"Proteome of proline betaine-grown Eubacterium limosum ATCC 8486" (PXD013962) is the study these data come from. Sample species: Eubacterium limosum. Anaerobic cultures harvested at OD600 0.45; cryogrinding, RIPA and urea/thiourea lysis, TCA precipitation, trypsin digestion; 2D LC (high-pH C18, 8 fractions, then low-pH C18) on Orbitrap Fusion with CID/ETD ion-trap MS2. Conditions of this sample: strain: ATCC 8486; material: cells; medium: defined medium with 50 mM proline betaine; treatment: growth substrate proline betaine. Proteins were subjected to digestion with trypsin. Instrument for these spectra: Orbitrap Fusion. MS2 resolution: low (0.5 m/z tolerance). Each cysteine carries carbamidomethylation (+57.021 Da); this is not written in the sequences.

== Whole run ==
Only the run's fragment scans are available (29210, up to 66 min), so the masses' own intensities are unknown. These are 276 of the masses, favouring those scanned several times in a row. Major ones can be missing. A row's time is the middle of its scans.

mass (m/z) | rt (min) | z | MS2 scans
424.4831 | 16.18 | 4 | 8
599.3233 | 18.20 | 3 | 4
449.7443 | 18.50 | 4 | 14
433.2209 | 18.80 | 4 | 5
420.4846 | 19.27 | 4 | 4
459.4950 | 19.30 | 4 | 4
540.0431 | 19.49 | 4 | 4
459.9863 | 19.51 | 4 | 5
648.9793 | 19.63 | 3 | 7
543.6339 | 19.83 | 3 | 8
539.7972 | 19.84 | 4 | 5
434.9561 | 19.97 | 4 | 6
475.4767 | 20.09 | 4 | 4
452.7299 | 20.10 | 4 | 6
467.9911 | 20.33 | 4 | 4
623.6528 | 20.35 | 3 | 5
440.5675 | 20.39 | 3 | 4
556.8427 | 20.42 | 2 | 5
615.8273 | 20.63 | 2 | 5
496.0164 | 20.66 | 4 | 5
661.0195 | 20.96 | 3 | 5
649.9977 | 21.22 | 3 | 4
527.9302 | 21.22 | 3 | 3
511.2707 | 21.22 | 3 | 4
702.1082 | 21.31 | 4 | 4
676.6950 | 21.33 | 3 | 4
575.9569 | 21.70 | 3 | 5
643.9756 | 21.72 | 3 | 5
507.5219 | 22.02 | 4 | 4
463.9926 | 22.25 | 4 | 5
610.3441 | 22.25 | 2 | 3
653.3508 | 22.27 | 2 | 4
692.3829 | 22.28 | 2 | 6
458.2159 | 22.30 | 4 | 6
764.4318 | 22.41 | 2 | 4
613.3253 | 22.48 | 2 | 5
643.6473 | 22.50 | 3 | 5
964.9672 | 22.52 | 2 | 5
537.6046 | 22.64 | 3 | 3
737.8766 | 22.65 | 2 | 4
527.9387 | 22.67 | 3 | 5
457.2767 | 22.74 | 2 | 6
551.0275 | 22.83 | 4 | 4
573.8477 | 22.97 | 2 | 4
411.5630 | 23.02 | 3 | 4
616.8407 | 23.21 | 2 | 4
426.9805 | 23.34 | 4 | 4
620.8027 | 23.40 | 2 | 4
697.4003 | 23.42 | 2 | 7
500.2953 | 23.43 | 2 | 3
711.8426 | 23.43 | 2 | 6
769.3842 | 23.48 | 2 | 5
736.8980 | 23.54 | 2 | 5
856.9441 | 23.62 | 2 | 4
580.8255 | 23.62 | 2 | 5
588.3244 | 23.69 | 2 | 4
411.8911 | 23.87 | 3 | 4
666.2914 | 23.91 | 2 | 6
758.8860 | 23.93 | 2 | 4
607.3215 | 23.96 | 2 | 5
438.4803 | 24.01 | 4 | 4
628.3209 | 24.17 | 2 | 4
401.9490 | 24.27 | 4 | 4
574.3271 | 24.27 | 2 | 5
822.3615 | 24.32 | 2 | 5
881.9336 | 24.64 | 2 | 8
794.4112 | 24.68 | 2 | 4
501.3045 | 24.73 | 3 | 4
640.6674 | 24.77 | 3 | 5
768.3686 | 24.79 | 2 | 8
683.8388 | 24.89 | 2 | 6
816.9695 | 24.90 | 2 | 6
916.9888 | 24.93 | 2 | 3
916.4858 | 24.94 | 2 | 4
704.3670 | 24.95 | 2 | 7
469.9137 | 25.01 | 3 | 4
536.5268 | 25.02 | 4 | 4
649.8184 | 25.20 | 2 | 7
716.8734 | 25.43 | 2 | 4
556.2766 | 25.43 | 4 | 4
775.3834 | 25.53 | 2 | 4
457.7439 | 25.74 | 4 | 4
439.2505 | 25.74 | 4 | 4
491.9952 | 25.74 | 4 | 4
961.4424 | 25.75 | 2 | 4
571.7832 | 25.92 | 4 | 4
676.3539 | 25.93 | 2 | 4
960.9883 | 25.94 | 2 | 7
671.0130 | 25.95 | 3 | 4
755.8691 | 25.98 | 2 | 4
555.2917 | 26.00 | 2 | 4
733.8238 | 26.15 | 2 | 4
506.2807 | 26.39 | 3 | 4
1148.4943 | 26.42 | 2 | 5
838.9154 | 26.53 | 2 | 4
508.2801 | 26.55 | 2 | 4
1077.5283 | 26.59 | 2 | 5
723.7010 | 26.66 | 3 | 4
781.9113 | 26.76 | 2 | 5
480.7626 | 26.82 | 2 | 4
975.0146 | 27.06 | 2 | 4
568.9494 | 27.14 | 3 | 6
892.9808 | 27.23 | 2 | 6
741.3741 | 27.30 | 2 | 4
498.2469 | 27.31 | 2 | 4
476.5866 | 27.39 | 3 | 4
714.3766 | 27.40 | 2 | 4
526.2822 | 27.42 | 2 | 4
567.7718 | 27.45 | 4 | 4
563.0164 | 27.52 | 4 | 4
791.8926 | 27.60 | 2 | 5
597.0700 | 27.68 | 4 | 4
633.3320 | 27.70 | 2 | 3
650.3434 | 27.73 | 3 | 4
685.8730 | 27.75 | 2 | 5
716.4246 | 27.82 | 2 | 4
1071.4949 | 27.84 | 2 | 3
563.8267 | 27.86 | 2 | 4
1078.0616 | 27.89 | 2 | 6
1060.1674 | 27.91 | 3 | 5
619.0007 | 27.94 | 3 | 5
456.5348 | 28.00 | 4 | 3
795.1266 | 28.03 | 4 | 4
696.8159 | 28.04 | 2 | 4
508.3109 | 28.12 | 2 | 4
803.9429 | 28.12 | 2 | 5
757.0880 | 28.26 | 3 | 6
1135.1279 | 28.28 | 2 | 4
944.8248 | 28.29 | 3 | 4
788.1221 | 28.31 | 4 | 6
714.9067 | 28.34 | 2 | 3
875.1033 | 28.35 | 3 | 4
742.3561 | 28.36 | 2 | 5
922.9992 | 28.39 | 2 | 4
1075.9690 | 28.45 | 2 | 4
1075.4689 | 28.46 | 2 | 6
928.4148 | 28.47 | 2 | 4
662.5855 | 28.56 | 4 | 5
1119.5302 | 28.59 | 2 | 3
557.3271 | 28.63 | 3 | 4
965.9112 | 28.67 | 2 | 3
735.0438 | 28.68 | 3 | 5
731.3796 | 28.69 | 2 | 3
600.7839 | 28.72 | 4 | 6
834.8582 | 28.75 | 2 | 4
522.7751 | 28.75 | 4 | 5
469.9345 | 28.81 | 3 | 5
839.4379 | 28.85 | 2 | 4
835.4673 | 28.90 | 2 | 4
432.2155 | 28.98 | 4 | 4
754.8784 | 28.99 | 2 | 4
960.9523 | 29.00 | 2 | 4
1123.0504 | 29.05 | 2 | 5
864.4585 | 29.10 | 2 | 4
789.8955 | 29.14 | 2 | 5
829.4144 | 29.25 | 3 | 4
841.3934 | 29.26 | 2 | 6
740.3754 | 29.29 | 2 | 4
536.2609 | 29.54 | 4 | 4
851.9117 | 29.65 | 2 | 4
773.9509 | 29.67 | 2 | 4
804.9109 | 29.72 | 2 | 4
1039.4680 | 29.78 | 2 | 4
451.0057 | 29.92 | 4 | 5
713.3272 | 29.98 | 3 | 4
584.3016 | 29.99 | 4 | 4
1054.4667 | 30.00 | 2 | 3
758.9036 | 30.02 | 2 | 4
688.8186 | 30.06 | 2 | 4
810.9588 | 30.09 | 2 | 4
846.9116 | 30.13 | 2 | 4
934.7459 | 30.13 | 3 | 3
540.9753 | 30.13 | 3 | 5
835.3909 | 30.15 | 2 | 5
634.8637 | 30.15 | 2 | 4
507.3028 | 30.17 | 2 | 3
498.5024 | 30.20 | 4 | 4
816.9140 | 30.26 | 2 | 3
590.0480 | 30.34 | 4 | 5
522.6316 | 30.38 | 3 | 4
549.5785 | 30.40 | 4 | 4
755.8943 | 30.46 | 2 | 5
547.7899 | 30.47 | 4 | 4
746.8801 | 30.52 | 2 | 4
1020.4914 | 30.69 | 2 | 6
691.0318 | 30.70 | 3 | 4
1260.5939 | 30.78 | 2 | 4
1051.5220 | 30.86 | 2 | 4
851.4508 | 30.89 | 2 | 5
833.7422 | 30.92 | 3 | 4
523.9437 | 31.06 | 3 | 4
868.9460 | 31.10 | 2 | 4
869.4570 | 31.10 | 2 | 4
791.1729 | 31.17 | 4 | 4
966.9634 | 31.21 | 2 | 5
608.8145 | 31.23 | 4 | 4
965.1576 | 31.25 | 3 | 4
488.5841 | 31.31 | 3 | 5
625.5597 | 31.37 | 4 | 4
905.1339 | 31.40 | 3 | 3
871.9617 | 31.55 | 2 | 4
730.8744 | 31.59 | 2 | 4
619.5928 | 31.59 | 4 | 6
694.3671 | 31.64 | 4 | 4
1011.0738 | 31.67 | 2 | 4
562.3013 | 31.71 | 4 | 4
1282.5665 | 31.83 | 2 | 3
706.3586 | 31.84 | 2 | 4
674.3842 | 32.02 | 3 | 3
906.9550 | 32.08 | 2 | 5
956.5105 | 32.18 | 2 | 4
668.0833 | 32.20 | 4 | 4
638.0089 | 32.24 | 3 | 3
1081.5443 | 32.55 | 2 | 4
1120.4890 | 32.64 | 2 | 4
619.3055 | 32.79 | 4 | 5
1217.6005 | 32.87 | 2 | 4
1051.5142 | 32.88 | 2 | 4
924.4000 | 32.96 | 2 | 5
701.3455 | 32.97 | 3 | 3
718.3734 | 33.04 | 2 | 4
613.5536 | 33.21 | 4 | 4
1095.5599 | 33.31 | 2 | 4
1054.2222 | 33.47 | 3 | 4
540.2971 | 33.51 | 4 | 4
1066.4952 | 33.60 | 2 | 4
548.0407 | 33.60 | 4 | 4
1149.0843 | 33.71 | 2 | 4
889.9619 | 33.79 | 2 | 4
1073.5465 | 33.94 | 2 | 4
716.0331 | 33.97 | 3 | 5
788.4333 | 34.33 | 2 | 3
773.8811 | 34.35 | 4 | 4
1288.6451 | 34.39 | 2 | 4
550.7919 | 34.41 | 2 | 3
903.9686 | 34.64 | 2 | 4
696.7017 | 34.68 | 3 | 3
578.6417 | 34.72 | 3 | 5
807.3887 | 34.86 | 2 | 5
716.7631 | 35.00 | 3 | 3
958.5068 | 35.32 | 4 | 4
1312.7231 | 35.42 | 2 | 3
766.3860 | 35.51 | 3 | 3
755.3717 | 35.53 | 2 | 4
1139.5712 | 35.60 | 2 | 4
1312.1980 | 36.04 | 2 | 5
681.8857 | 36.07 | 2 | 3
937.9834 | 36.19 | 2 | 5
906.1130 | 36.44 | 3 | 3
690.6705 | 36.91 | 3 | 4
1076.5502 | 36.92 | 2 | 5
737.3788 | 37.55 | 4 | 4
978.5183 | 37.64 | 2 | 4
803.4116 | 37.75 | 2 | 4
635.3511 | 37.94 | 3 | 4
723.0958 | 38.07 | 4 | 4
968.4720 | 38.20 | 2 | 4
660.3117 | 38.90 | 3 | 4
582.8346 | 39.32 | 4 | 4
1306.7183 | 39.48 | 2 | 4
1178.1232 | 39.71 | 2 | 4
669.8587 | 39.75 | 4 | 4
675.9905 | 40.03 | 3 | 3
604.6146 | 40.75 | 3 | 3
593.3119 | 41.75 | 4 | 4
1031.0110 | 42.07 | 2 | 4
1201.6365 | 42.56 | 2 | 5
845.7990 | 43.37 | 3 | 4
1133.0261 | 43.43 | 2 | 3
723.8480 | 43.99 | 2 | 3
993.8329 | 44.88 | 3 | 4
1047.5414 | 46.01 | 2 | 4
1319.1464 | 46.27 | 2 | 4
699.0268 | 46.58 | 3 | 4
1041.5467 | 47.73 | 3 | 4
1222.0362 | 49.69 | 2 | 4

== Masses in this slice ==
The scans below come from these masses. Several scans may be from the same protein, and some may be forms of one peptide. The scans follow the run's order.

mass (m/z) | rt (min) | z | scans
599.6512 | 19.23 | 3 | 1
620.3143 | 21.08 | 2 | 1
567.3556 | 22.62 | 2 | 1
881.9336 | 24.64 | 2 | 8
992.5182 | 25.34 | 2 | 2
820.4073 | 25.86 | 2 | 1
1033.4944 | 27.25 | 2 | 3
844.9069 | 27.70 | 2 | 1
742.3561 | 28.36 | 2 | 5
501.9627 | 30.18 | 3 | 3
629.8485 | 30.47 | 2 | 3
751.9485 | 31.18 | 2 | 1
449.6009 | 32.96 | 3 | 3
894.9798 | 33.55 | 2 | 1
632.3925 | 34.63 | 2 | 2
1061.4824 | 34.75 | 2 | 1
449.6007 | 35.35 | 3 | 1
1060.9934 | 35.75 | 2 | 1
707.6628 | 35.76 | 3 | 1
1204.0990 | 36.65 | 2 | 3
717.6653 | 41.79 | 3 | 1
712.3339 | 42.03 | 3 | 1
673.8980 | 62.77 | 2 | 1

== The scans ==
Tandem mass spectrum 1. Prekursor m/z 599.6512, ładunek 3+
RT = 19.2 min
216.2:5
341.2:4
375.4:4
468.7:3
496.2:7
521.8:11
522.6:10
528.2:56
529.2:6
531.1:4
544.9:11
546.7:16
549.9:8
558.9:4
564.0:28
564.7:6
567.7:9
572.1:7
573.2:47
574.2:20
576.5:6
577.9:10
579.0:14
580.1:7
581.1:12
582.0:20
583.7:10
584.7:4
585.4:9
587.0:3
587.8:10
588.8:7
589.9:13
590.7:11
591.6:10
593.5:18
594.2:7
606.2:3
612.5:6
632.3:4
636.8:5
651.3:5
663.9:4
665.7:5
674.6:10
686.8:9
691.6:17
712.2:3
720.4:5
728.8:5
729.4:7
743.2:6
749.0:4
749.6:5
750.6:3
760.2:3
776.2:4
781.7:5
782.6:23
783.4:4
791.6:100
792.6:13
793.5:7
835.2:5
Explained peaks: none made
Hits: no confident match

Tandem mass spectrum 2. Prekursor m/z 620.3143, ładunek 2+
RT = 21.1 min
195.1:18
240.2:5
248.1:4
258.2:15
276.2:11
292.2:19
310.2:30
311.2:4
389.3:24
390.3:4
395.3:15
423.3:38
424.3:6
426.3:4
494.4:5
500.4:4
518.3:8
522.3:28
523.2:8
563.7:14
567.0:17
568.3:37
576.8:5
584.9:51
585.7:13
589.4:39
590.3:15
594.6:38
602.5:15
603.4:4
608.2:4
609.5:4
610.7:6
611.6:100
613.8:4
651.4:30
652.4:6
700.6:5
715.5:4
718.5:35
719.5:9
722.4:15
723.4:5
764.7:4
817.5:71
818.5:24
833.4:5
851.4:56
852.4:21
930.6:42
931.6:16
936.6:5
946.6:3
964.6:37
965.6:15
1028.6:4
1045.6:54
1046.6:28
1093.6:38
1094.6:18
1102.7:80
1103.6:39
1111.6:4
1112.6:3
Explained peaks: b2 (195.1); y2-H2O (258.2); y2 (276.2); b3-H2O (292.2); b3 (310.2); y3 (389.3); y3 isotope (390.3); a4 (395.3); b4 (423.3); b4 isotope (424.3); a5 (494.4); y4-H2O (500.4); y4 (518.3); b5 (522.3); b5 isotope (523.2); y5 (589.4); y5 isotope (590.3); prec-H2O²⁺ (611.6); b6 (651.4); b6 isotope (652.4); y6-H2O (700.6); y6 (718.5); y6 isotope (719.5); b7 (722.4); b7 isotope (723.4); y7 (817.5); y7 isotope (818.5); b8-H2O (833.4); b8 (851.4); b8 isotope (852.4); y8 (930.6); y8 isotope (931.6); a9 (936.6); b9-H2O (946.6); b9 (964.6); b9 isotope (965.6); y9-NH3 (1028.6); y9 (1045.6); y9 isotope (1046.6); b10 (1093.6); b10 isotope (1094.6); y10 (1102.7); y10 isotope (1103.6)
Hits:
1. HGDIVEAEIEK (prob. 0.99)

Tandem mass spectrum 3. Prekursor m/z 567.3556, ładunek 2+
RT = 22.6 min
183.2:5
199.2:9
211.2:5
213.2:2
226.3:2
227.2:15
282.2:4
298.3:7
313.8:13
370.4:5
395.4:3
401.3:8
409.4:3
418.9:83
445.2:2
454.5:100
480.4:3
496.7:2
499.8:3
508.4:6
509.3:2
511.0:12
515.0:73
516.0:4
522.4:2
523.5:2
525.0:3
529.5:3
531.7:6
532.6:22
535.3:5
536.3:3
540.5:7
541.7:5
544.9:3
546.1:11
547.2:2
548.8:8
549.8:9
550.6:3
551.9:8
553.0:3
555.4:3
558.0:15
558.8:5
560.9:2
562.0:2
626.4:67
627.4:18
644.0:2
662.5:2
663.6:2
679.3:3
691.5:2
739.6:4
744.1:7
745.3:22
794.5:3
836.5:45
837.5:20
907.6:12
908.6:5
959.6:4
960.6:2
Explained peaks: a2 (199.2); b2 (227.2); b3 (298.3); y5²⁺ (313.8); b4 (395.4); y3 (401.3); y7²⁺ (418.9); y8²⁺ (454.5); b5 (508.4); b5 isotope (509.3); y9²⁺ (511.0); y5 (626.4); y5 isotope (627.4); y7 (836.5); y7 isotope (837.5); y8 (907.6); y8 isotope (908.6); b9 (959.6); b9 isotope (960.6)
Hits:
1. LLAPIPKPER (prob. 0.99)

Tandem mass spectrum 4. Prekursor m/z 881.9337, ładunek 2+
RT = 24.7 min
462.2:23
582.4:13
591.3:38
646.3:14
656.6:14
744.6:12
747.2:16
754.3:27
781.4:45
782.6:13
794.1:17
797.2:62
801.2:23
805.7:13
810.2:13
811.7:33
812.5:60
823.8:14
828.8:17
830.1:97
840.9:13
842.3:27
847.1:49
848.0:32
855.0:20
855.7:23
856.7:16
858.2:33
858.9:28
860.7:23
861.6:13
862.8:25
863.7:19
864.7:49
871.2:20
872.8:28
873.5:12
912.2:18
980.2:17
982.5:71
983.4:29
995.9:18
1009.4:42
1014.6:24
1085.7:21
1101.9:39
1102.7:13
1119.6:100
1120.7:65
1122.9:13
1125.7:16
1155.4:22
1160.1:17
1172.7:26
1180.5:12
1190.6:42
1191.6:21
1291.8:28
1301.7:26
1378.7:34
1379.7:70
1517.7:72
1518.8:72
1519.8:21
Explained peaks: y4 (462.2); y5 (591.3); y11²⁺ (646.3); y6 (754.3); b8 (781.4); b8 isotope (782.6); y14²⁺ (797.2); prec-H2O²⁺ (872.8); y8 (982.5); y8 isotope (983.4); y9 (1119.6); y9 isotope (1120.7); b11 (1172.7); y10 (1190.6); y10 isotope (1191.6); b12 (1301.7); y12 (1378.7); b14 (1517.7); b14 isotope (1518.8)
Hits:
1. GITISTAHVEYETDAR (prob. 0.99)

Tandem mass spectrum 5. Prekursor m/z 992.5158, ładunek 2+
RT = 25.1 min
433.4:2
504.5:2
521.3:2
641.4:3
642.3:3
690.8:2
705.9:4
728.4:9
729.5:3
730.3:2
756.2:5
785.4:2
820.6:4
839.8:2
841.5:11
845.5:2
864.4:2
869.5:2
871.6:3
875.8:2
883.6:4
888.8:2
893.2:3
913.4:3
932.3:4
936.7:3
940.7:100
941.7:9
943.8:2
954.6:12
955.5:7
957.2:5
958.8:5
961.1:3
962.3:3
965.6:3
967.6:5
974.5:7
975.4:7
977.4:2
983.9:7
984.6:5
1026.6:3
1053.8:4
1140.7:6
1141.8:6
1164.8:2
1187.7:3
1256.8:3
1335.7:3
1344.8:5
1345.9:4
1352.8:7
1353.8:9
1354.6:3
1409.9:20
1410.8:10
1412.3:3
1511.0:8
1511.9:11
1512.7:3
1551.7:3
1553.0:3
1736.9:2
Explained peaks: y4 (433.4); y6 (641.4); y7 (728.4); b8 (729.5); y8 (841.5); y9 (954.6); y9 isotope (955.5); y10 (1053.8); y11 (1140.7); b13 (1256.8); y13-NH3 (1335.7); y13 (1352.8); y14 (1409.9); y14 isotope (1410.8); y15 (1511.0); b18 (1736.9)
Hits:
1. LSSSVTGPDSVILSHANATK (prob. 0.99)

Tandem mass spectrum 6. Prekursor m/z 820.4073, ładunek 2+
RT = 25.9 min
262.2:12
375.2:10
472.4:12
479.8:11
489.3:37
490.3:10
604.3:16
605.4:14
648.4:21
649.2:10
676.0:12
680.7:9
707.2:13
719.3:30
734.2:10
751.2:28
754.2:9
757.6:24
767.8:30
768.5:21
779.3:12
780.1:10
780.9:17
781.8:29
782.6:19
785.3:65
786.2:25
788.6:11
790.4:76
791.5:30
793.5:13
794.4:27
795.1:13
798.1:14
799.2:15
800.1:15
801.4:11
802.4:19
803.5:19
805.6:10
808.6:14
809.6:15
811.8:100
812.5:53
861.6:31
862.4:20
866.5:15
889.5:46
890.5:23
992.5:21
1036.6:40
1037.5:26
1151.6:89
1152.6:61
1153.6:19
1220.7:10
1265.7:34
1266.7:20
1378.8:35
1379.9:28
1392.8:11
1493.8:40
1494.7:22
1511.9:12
Explained peaks: y2 (262.2); y3 (375.2); y4 (489.3); y4 isotope (490.3); y5 (604.3); b6 (648.4); b6 isotope (649.2); b7 (719.3); b8-NH3 (801.4); prec-H2O²⁺ (811.8); b9 (889.5); b9 isotope (890.5); y9 (992.5); b10 (1036.6); b10 isotope (1037.5); b11 (1151.6); b11 isotope (1152.6); b12 (1265.7); b12 isotope (1266.7); b13 (1378.8); b13 isotope (1379.9); b14 (1493.8); b14 isotope (1494.7)
Hits:
1. RFGTGEAVAFDNIDK (prob. 0.99)

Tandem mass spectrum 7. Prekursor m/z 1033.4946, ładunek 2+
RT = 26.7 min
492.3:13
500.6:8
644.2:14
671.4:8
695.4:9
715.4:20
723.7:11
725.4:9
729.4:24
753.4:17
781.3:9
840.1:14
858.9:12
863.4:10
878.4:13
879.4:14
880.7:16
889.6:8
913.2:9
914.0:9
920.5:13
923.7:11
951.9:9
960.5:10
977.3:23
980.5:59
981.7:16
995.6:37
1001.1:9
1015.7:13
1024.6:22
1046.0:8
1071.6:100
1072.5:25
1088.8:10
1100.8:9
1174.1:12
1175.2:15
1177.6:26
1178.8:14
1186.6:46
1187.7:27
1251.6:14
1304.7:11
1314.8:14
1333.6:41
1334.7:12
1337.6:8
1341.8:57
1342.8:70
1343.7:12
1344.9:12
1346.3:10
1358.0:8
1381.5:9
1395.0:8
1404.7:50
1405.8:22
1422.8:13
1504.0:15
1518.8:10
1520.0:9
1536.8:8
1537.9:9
Explained peaks: b5 (492.3); b7-H2O (644.2); b8-H2O (715.4); y6 (729.4); b9 (880.7); b10 (995.6); prec-H2O²⁺ (1024.6); y9 (1071.6); y9 isotope (1072.5); y10 (1186.6); y10 isotope (1187.7); y11 (1333.6); y11 isotope (1334.7); b13 (1337.6); y12 (1404.7); y12 isotope (1405.8); y13 (1504.0); b15-H2O (1518.8); b15 (1536.8); b15 isotope (1537.9)
Hits:
1. FGTGEAVAFDNIDKAPEER (prob. 0.90)

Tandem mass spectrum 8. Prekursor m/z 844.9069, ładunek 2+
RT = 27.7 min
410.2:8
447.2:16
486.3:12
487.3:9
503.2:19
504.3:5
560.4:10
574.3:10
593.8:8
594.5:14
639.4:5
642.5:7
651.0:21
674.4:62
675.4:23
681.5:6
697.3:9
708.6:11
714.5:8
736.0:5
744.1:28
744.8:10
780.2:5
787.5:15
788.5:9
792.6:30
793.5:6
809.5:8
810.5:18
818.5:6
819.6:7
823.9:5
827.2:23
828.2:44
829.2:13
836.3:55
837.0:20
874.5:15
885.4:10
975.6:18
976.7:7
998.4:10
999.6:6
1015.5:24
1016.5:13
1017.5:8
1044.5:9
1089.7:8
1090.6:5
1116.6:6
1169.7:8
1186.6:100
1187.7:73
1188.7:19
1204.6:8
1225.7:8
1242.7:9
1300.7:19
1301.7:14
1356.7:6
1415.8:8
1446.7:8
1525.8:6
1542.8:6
Explained peaks: y4 (447.2); b5-NH3 (486.3); b5 (503.2); b5 isotope (504.3); y5 (560.4); y11²⁺ (593.8); y12²⁺ (651.0); y6 (674.4); y6 isotope (675.4); b7-NH3 (697.3); y13²⁺ (708.6); b7 (714.5); y14²⁺ (744.1); y7 (787.5); y7 isotope (788.5); y15²⁺ (809.5); prec-H2O²⁺ (836.3); b9-NH3 (885.4); y9 (975.6); y9 isotope (976.7); b10-NH3 (998.4); b10-NH3 isotope (999.6); b10 (1015.5); b10 isotope (1016.5); y10 (1089.7); y10 isotope (1090.6); y11-NH3 (1169.7); y11 (1186.6); y11 isotope (1187.7); b12-NH3 (1225.7); b12 (1242.7); y12 (1300.7); y12 isotope (1301.7); b13 (1356.7); y13 (1415.8); b15-NH3 (1525.8); b15 (1542.8)
Hits:
1. AMADNPNMGINLNSVK (prob. 0.99)

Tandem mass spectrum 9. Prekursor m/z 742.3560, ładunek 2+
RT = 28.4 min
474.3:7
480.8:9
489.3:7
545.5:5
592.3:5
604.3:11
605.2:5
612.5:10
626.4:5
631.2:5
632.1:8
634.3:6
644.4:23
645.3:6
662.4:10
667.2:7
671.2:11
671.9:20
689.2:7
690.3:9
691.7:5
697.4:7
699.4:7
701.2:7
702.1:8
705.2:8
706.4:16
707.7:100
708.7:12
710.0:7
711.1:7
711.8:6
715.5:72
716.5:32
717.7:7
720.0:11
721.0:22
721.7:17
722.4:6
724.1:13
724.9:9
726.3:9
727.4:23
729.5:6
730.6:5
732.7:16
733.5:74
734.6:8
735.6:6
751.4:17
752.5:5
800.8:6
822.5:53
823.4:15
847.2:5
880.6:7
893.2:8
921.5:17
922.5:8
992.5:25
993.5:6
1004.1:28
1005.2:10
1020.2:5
Against scan 6, the neutral mass is about 156.10 Da lighter. Recurring here: that scan's y4, y5 and y9. Shifted by that mass: that scan's b10 to 880.6 (b9 here).
Explained peaks: y4 (489.3); y5 (604.3); y5 isotope (605.2); a7 (634.3); b7-H2O (644.4); b7-H2O isotope (645.3); b7 (662.4); prec-H2O²⁺ (733.5); y6 (751.4); y6 isotope (752.5); y7 (822.5); y7 isotope (823.4); b9 (880.6); y8 (921.5); y8 isotope (922.5); y9 (992.5); y9 isotope (993.5)
Hits:
1. FGTGEAVAFDNIDK (prob. 0.90)

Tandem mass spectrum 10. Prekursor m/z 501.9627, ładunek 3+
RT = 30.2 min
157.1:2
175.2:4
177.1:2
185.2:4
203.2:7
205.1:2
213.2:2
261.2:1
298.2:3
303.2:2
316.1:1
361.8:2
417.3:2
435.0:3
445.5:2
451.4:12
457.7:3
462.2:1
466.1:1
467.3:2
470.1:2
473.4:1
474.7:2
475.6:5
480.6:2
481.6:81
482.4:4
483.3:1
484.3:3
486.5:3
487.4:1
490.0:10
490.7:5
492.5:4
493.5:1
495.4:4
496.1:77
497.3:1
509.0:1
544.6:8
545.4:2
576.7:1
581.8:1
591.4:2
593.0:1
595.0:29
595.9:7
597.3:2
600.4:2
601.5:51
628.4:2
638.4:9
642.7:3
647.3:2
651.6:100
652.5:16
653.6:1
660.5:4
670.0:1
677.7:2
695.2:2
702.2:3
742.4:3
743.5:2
Explained peaks: b2-H2O (185.2); b2 (203.2); b3-H2O (298.2); y2 (303.2); prec-H2O³⁺ (496.1); y10²⁺ (544.6); y11²⁺ (595.0); b12²⁺ (601.5); y12²⁺ (651.6); y13²⁺ (702.2)
Hits:
1. TTLTAAITTVLN[Deamidated]KR (prob. 0.95)

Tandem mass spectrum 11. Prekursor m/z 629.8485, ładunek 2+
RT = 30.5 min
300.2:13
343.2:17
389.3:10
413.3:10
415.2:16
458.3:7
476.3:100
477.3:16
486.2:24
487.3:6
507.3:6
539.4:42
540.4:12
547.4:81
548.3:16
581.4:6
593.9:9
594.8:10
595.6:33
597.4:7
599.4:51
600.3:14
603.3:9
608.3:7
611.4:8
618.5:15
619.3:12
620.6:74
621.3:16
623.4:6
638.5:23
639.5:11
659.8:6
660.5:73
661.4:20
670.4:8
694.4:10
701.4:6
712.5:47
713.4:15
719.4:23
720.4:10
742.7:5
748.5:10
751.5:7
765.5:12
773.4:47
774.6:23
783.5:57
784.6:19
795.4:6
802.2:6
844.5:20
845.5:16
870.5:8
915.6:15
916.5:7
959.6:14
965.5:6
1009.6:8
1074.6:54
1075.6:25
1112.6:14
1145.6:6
Explained peaks: b3 (300.2); y3 (389.3); b4 (415.2); y4 (476.3); y4 isotope (477.3); b5 (486.2); b5 isotope (487.3); y5 (547.4); y5 isotope (548.3); b6-H2O (581.4); b6 (599.4); b6 isotope (600.3); prec-H2O²⁺ (620.6); y6 (660.5); y6 isotope (661.4); b7-H2O (694.4); b7 (712.5); b7 isotope (713.4); b8-H2O (765.5); y7 (773.4); y7 isotope (774.6); b8 (783.5); b8 isotope (784.6); y8 (844.5); b9 (870.5); y9 (959.6); b10-H2O (965.5); y10 (1074.6); y10 isotope (1075.6); b11 (1112.6); y11 (1145.6)
Hits:
1. LADDALIASIEK (prob. 0.99)

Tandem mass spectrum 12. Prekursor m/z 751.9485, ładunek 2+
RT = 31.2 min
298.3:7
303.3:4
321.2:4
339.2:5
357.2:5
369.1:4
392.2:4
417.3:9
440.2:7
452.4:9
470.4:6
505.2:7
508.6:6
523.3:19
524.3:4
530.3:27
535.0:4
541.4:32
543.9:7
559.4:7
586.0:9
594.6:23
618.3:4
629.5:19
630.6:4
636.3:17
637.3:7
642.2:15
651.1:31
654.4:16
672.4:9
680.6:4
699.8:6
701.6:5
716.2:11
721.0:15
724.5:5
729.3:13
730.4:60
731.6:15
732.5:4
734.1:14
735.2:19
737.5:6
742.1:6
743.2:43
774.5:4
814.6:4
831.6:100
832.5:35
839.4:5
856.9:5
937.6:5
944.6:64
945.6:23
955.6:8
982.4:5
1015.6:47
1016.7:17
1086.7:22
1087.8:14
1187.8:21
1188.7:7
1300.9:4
Compared with scan 10, this peptide measures about 0.98 Da lighter. Recurring here: that scan's y2, y11²⁺ and y12²⁺.
Explained peaks: b3-H2O (298.3); y2 (303.3); b4 or y3 (417.3); b5-H2O (470.4); y4 (530.3); b6-H2O (541.4); y10²⁺ (543.9); b6 (559.4); y11²⁺ (594.6); y5 (629.5); y5 isotope (630.6); y12-H2O²⁺ (642.2); y12²⁺ (651.1); b7-H2O (654.4); b7 (672.4); y13²⁺ (701.6); y6 (730.4); y6 isotope (731.6); prec-H2O²⁺ (743.2); y7-NH3 (814.6); y7 (831.6); y7 isotope (832.5); y8 (944.6); y8 isotope (945.6); b10-H2O (955.6); y9 (1015.6); y9 isotope (1016.7); y10 or b11 (1086.7); y11 (1187.8); y11 isotope (1188.7)
Hits:
1. TTLTAAITTVLNKR (prob. 0.99)

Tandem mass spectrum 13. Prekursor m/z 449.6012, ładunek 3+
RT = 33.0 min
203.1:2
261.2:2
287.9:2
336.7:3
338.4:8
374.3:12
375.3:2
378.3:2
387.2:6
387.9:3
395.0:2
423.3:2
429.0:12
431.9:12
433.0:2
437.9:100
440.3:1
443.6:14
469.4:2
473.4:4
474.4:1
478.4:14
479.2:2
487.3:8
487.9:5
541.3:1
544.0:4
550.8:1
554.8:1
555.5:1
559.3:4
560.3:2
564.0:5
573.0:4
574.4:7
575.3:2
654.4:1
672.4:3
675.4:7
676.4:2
Compared with scan 12, the neutral mass is about 156.10 Da lighter. Shared peaks include scan 12's b6 and b7. Moved by the same mass, divided by the ion's charge: that scan's y4 to 374.3 (y3 here), y5 to 473.4 (y4 here), y6 to 574.4 (y5 here), y7 to 675.4 (y6 here), y12²⁺ to 573.0 (y11²⁺ here).
Explained peaks: b2 (203.1); b7²⁺ (336.7); y6²⁺ (338.4); y3 (374.3); y3 isotope (375.3); b8-H2O²⁺ (378.3); b8²⁺ (387.2); b9-H2O²⁺ (429.0); b9²⁺ (437.9); prec-H2O³⁺ (443.6); y4 (473.4); y4 isotope (474.4); b10-H2O²⁺ (478.4); b10²⁺ (487.3); b11²⁺ (544.0); b6 (559.3); b6 isotope (560.3); y11²⁺ (573.0); y5 (574.4); y5 isotope (575.3); b7 (672.4); y6 (675.4); y6 isotope (676.4)
Hits:
1. TTLTAAITTVLNK (prob. 0.99)

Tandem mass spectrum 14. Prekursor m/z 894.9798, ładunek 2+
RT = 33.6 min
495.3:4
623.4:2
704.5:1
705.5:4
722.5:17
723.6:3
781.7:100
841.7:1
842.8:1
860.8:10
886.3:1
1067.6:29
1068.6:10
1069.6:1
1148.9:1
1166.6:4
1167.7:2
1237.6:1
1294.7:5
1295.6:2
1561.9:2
Explained peaks: b5 (495.3); b7 (623.4); b8-H2O (704.5); b8-NH3 (705.5); b8 (722.5); b8 isotope (723.6); y15²⁺ (781.7); y9 (1067.6); y9 isotope (1068.6); y10 (1166.6); y10 isotope (1167.7); y12 (1294.7); y12 isotope (1295.6); y15 (1561.9)
Hits:
1. NIPGLGAVPESPIYFSK (prob. 0.90)

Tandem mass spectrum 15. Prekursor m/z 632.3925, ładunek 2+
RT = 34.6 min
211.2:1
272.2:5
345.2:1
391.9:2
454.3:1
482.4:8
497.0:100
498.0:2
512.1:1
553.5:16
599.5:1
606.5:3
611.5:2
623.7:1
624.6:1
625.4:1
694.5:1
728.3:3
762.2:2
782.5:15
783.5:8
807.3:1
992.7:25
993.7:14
Explained peaks: b3 (272.2); y3 (345.2); b5 (482.4); y9²⁺ (497.0); y10²⁺ (553.5); y7 (782.5); y7 isotope (783.5); y9 (992.7); y9 isotope (993.7)
Hits:
1. SALPLPLNLGIR (prob. 0.90)

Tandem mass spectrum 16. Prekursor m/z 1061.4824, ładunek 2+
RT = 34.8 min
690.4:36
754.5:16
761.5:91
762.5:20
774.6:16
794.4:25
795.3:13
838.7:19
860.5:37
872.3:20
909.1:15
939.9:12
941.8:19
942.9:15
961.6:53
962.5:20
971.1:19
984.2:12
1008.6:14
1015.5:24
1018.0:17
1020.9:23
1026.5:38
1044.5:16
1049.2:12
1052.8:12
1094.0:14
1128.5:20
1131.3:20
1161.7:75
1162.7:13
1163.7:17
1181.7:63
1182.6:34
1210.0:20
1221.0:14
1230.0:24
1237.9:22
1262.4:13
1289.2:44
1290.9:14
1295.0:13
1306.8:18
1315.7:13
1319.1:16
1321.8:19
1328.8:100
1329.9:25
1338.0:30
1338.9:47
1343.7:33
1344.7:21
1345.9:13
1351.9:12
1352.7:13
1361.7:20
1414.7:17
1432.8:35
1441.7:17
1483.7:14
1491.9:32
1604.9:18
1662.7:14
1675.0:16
Explained peaks: y6 (690.4); y7 (761.5); y7 isotope (762.5); b7 (794.4); b7 isotope (795.3); y8 (860.5); y9 (961.6); y9 isotope (962.5); y18²⁺ (1018.0); prec-H2O²⁺ (1052.8); b10 (1161.7); b10 isotope (1162.7); y11 (1181.7); y11 isotope (1182.6); y12 (1328.8); y12 isotope (1329.9); b12-H2O (1343.7); b12-H2O isotope (1344.7); b12 (1361.7); b13-H2O (1414.7); b13 (1432.8); y13 (1441.7); y14 (1604.9); b15 (1662.7)
Hits:
1. SDAEDYIFGYTVAN[Deamidated]DITAR (prob. 0.90)

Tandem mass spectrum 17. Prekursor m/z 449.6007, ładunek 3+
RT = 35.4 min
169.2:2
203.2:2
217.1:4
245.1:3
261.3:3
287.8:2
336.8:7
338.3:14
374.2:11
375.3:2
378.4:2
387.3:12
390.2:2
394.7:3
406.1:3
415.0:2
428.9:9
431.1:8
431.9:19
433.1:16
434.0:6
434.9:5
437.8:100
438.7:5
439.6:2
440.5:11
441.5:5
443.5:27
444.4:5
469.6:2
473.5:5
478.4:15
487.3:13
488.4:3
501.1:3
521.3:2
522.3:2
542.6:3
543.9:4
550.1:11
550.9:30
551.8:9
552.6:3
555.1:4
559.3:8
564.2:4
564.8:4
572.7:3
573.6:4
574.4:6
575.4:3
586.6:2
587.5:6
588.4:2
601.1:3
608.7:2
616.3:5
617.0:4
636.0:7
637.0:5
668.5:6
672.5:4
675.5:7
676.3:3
Same precursor as scan 13, but 2 min later. The peaks in common include that scan's b7, b8²⁺, b9²⁺, b10²⁺, y3, y5, y6 and y6²⁺.
Explained peaks: b2 (203.2); y6²⁺ (338.3); y3 (374.2); y3 isotope (375.3); b8²⁺ (387.3); b9-H2O²⁺ (428.9); b9²⁺ (437.8); b10-H2O²⁺ (478.4); b10²⁺ (487.3); b6 (559.3); y5 (574.4); y5 isotope (575.4); b7 (672.5); y6 (675.5); y6 isotope (676.3)
Hits:
1. TTLTAAITTVLNK (prob. 0.99)

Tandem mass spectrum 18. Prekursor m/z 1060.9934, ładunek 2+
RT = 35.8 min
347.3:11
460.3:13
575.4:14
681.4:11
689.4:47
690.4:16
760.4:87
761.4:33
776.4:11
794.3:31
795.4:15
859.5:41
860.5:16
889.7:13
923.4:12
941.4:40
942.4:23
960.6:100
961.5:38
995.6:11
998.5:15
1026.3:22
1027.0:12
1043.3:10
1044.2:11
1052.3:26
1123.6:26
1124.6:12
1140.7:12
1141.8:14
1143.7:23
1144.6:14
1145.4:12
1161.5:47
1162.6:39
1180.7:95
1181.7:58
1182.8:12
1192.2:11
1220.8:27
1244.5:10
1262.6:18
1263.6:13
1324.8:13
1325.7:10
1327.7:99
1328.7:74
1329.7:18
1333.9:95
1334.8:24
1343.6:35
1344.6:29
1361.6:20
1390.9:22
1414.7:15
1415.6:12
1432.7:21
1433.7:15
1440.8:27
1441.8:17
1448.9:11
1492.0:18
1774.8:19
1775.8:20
Compared with scan 16, the neutral mass is about 0.98 Da lighter. The peaks in common include that scan's b7, b10, b12 and b13.
Explained peaks: y3 (347.3); y4 (460.3); y5 (575.4); b6 (681.4); y6 (689.4); y6 isotope (690.4); y7 (760.4); y7 isotope (761.4); b7-H2O (776.4); b7 (794.3); b7 isotope (795.4); y8 (859.5); y8 isotope (860.5); b8-H2O (923.4); b8 (941.4); b8 isotope (942.4); y9 (960.6); y9 isotope (961.5); b9 (998.5); prec-H2O²⁺ (1052.3); y10 (1123.6); y10 isotope (1124.6); b10 (1161.5); b10 isotope (1162.6); y11 (1180.7); y11 isotope (1181.7); b11-H2O (1244.5); b11 (1262.6); b11 isotope (1263.6); y12 (1327.7); y12 isotope (1328.7); b12-H2O (1343.6); b12-H2O isotope (1344.6); b12 (1361.6); b13-H2O (1414.7); b13-H2O isotope (1415.6); b13 (1432.7); b13 isotope (1433.7); y13 (1440.8); y13 isotope (1441.8); b16 (1774.8); b16 isotope (1775.8)
Hits:
1. SDAEDYIFGYTVANDITAR (prob. 0.99)

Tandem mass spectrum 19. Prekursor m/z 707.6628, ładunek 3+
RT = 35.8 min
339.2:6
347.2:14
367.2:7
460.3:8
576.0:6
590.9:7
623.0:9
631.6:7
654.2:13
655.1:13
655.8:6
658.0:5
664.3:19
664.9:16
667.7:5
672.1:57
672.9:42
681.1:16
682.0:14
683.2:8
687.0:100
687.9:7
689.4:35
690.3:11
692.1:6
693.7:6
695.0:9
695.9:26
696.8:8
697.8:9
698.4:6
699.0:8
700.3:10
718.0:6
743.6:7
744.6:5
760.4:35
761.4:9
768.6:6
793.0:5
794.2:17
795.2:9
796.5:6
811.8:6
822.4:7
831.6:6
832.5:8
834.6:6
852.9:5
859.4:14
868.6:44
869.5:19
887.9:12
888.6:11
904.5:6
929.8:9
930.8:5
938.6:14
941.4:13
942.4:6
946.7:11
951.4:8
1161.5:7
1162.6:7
The same neutral mass as scan 18, in a different charge state and at about the same time. The peaks in common include that scan's b8, b10, y3, y4, y6, y7 and y8.
Explained peaks: y3 (347.2); y4 (460.3); y11²⁺ (590.9); b11-H2O²⁺ (623.0); y12²⁺ (664.3); b12-H2O²⁺ (672.1); b6 or b12²⁺ (681.1); y6 (689.4); y6 isotope (690.3); y7 (760.4); y7 isotope (761.4); b15-H2O²⁺ (822.4); y8 (859.4); b16²⁺ (887.9); b17²⁺ (938.6); b8 (941.4); b8 isotope (942.4); b10 (1161.5)
Hits:
1. SDAEDYIFGYTVANDITAR (prob. 0.99)

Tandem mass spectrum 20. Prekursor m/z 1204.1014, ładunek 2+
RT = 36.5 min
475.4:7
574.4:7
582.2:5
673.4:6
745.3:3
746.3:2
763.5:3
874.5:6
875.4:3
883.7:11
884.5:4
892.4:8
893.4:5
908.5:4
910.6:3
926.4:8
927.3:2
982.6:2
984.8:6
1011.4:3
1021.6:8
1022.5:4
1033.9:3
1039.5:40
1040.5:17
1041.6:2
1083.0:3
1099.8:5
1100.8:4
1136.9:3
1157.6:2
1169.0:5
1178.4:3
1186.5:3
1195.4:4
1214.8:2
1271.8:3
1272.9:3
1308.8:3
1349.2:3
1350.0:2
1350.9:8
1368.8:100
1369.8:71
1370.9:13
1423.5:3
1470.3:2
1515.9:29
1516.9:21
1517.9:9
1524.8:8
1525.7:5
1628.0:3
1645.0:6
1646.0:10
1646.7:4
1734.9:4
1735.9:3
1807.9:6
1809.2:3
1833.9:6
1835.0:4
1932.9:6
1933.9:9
Explained peaks: y5 (475.4); y6 (574.4); y7 (673.4); b6-H2O (745.3); b6 (763.5); b7-H2O (874.5); y9 (883.7); y9 isotope (884.5); b7 (892.4); b7 isotope (893.4); y10 (984.8); b8-H2O (1021.6); b8 (1039.5); b8 isotope (1040.5); y11 (1099.8); y11 isotope (1100.8); y12 (1214.8); y13 (1271.8); y14-H2O (1350.9); y14 (1368.8); y14 isotope (1369.8); b12 (1423.5); y15 (1515.9); y15 isotope (1516.9); b13 (1524.8); b13 isotope (1525.7); y16 (1645.0); b15 (1734.9); b15 isotope (1735.9); y17 (1807.9); b16 (1833.9); b16 isotope (1835.0); b17 (1932.9)
Hits:
1. ELLDEYEFPGDDTPIVVGSALK (prob. 0.99)

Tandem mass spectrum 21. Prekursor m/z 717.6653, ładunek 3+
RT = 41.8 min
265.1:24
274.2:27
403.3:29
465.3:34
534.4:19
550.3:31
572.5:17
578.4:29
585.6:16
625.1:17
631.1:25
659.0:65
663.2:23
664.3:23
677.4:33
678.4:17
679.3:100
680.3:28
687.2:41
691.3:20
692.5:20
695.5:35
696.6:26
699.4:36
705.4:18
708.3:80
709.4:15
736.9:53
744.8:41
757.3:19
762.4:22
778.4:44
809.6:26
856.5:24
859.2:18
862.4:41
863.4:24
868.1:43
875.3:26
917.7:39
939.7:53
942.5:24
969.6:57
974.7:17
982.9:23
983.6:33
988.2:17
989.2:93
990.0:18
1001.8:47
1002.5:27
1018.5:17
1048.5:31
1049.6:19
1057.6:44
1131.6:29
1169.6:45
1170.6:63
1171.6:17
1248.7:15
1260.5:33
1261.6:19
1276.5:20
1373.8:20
Explained peaks: y2 (274.2); y3 (403.3); y4 (550.3); b11²⁺ (631.1); y5 (679.3); y5 isotope (680.3); b12²⁺ (687.2); b13²⁺ (736.9); y6 (778.4); y14²⁺ (868.1); b15²⁺ (875.3); y15²⁺ (917.7); b16²⁺ (939.7); y16²⁺ (982.9); b17²⁺ (989.2); y8-H2O (1002.5); b9 (1018.5); b10 (1131.6); b11 (1260.5); b11 isotope (1261.6); b12 (1373.8)
Hits:
1. ADMVDDEELLELVEM[Oxidation]EVR (prob. 0.99)

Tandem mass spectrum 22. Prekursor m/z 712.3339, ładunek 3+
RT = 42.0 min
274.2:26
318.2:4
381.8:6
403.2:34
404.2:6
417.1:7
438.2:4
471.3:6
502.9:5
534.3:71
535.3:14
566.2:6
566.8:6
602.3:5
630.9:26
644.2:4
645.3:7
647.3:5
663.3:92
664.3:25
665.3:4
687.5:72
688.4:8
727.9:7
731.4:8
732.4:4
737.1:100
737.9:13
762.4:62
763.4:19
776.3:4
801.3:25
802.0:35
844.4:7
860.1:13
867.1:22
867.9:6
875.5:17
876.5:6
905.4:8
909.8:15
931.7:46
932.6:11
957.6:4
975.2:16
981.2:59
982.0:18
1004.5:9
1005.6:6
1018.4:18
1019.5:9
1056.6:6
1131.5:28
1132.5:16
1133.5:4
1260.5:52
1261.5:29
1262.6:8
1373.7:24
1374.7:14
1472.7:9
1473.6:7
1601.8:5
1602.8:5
Relative to scan 21, this peptide measures about 15.99 Da lighter. The peaks in common include that scan's b10, b11, b11²⁺, b12, b12²⁺, b13²⁺, y2 and y3. Moved by the same mass, divided by the ion's charge: scan 21's b15²⁺ to 867.1, b16²⁺ to 931.7, b17²⁺ to 981.2, y4 to 534.3, y5 to 663.3.
Explained peaks: y2 (274.2); b3 (318.2); y6²⁺ (381.8); y3 (403.2); y3 isotope (404.2); b4 (417.1); y7²⁺ (438.2); y8²⁺ (502.9); y4 (534.3); y4 isotope (535.3); b10²⁺ (566.2); b11²⁺ (630.9); y5-H2O (645.3); b6 (647.3); y5 (663.3); y5 isotope (664.3); b12²⁺ (687.5); b13-H2O²⁺ (727.9); b13²⁺ (737.1); y6 (762.4); y6 isotope (763.4); b7 (776.3); b14²⁺ (801.3); y14²⁺ (860.1); b15²⁺ (867.1); y7 (875.5); y7 isotope (876.5); b8 (905.4); y15²⁺ (909.8); b16²⁺ (931.7); y16²⁺ (975.2); b17²⁺ (981.2); y8 (1004.5); y8 isotope (1005.6); b9 (1018.4); b9 isotope (1019.5); b10 (1131.5); b10 isotope (1132.5); b11 (1260.5); b11 isotope (1261.5); b12 (1373.7); b12 isotope (1374.7); b13 (1472.7); b13 isotope (1473.6); b14 (1601.8); b14 isotope (1602.8)
Hits:
1. ADMVDDEELLELVEMEVR (prob. 0.99)

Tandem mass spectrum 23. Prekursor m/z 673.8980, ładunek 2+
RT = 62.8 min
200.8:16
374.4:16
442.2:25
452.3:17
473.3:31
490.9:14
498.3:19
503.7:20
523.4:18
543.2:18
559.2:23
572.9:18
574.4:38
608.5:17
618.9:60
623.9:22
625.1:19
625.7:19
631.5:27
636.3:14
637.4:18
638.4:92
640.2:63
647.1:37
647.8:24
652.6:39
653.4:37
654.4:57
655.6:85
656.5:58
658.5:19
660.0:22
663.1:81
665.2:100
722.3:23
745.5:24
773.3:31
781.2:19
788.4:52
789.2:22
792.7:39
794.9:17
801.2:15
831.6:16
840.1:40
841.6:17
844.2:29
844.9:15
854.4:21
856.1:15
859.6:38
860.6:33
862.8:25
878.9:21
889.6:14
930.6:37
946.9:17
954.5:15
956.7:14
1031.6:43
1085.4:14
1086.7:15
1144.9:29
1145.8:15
The same neutral mass as scan 13, in a different charge state, but 30 min later. The peaks in common include scan 13's b6, y3, y4, y5 and y11²⁺.
Explained peaks: y3 (374.4); y4 (473.3); b6 (559.2); y11²⁺ (572.9); y5 (574.4); b7-H2O (654.4); prec-H2O²⁺ (665.2); b8 (773.3); y7 (788.4); y8-H2O (841.6); y8 (859.6); y9 (930.6); y10 (1031.6); b11 (1086.7); y11 (1144.9); y11 isotope (1145.8)
Hits:
1. TTLTAAITTVLNK (prob. 0.99)

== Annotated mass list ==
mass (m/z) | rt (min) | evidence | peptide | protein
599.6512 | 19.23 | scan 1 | unknown | -
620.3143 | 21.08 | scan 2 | HGDIVEAEIEK | Hydrolase (A0AAC9W2F5)
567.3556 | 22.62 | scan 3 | LLAPIPKPER | Hydrolase (A0AAC9W2F5)
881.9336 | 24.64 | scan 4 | GITISTAHVEYETDAR | tuf
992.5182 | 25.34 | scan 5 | LSSSVTGPDSVILSHANATK | Hydrolase (A0AAC9W2F5)
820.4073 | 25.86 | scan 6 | RFGTGEAVAFDNIDK | tuf
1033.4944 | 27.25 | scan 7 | FGTGEAVAFDNIDKAPEER | tuf
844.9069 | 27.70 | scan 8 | AMADNPNMGINLNSVK | Hydrolase (A0AAC9W2F5)
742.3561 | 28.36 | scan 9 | FGTGEAVAFDNIDK | tuf
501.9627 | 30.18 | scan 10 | TTLTAAITTVLN[Deamidated]KR | tuf
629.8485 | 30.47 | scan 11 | LADDALIASIEK | Hydrolase (A0AAC9W2F5)
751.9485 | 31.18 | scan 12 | TTLTAAITTVLNKR | tuf
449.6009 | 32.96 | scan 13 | TTLTAAITTVLNK | tuf
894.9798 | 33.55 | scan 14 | NIPGLGAVPESPIYFSK | Hydrolase (A0AAC9W2F5)
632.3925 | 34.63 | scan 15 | SALPLPLNLGIR | Hydrolase (A0AAC9W2F5)
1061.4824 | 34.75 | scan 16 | SDAEDYIFGYTVAN[Deamidated]DITAR | Hydrolase (A0AAC9W2F5)
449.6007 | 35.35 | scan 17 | TTLTAAITTVLNK | tuf
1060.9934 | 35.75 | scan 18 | SDAEDYIFGYTVANDITAR | Hydrolase (A0AAC9W2F5)
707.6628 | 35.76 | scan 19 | SDAEDYIFGYTVANDITAR | Hydrolase (A0AAC9W2F5)
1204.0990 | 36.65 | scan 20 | ELLDEYEFPGDDTPIVVGSALK | tuf
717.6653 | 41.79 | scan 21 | ADMVDDEELLELVEM[Oxidation]EVR | tuf
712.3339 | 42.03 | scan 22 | ADMVDDEELLELVEMEVR | tuf
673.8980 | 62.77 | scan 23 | TTLTAAITTVLNK | tuf

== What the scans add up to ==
- Scans 2, 3, 5, 8, 11, 14, 15, 16, 18 and 19: 8 peptides of Hydrolase (B2M23_05780, A0AAC9W2F5). These scans cover residues 48-85, 103-139, 161-179, 208-219 and 278-288 of its 297 residues.
- Scans 4, 6, 7, 9, 10, 12, 13, 17, 20, 21, 22 and 23: 8 peptides of Elongation factor Tu (tuf, A0AAC9QSY0). These scans cover residues 26-58, 61-76 and 139-178 of its 397 residues.